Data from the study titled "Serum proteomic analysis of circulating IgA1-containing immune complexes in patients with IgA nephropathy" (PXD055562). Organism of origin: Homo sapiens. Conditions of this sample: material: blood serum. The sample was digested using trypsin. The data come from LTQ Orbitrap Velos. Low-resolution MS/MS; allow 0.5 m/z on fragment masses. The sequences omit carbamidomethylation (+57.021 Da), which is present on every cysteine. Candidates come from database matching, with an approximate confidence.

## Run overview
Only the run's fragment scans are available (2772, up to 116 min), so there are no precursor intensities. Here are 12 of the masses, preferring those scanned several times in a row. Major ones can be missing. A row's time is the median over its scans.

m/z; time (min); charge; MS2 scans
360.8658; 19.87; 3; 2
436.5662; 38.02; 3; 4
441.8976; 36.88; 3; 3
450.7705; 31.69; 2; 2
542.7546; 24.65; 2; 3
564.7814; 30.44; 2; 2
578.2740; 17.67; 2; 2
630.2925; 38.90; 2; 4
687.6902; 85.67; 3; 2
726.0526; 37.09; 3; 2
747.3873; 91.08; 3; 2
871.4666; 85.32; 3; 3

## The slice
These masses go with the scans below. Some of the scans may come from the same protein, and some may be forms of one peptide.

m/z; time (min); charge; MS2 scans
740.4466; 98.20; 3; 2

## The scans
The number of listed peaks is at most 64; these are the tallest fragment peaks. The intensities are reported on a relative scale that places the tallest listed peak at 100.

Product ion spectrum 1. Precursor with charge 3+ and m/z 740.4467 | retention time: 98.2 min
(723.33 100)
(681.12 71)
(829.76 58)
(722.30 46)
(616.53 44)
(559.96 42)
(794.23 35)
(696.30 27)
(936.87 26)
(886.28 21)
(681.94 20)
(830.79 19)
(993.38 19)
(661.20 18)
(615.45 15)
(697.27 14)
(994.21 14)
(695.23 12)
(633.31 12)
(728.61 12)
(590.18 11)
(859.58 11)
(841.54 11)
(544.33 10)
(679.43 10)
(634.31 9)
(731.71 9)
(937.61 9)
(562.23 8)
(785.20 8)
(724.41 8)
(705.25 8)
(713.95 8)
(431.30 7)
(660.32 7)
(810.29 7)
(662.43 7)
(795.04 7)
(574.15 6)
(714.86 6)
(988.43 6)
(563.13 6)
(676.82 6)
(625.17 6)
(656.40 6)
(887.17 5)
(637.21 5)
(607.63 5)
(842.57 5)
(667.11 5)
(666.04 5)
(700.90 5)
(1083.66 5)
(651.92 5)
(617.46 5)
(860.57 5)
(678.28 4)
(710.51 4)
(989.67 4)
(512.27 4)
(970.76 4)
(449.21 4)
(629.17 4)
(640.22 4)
Peptide: AYITIALLEIPLTVTHPVVR [0.90]
Peaks accounted for: 431.30 (b4-H2O); 449.21 (b4); 544.33 (b5-H2O); 559.96 (y10^2); 562.23 (b5); 615.45 (b6-H2O); 616.53 (y11^2); 633.31 (b6); 681.12 (y12^2); 728.61 (y13-H2O^2 or b7-H2O); 785.20 (y14-H2O^2); 794.23 (y14^2); 829.76 (y15^2); 841.54 (b8-H2O); 842.57 (b8-H2O M+1); 859.58 (b8); 860.57 (b8 M+1); 886.28 (y16^2); 936.87 (y17^2); 988.43 (b9); 993.38 (y18^2); 1083.66 (b10-H2O)

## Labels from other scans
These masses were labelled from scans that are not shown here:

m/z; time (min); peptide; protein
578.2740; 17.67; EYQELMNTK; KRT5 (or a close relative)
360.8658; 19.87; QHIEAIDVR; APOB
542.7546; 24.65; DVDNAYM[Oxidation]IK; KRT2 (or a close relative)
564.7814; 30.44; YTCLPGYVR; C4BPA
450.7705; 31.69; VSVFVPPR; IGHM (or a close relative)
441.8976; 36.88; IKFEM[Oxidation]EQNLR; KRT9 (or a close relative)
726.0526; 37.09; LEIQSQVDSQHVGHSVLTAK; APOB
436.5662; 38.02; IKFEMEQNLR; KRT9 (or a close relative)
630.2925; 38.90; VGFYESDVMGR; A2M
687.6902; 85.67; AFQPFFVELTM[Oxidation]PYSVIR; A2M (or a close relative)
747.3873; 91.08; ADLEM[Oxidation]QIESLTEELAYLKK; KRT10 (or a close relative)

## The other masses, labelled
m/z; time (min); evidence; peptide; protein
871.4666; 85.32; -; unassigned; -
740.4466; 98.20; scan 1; AYITIALLEIPLTVTHPVVR; A2M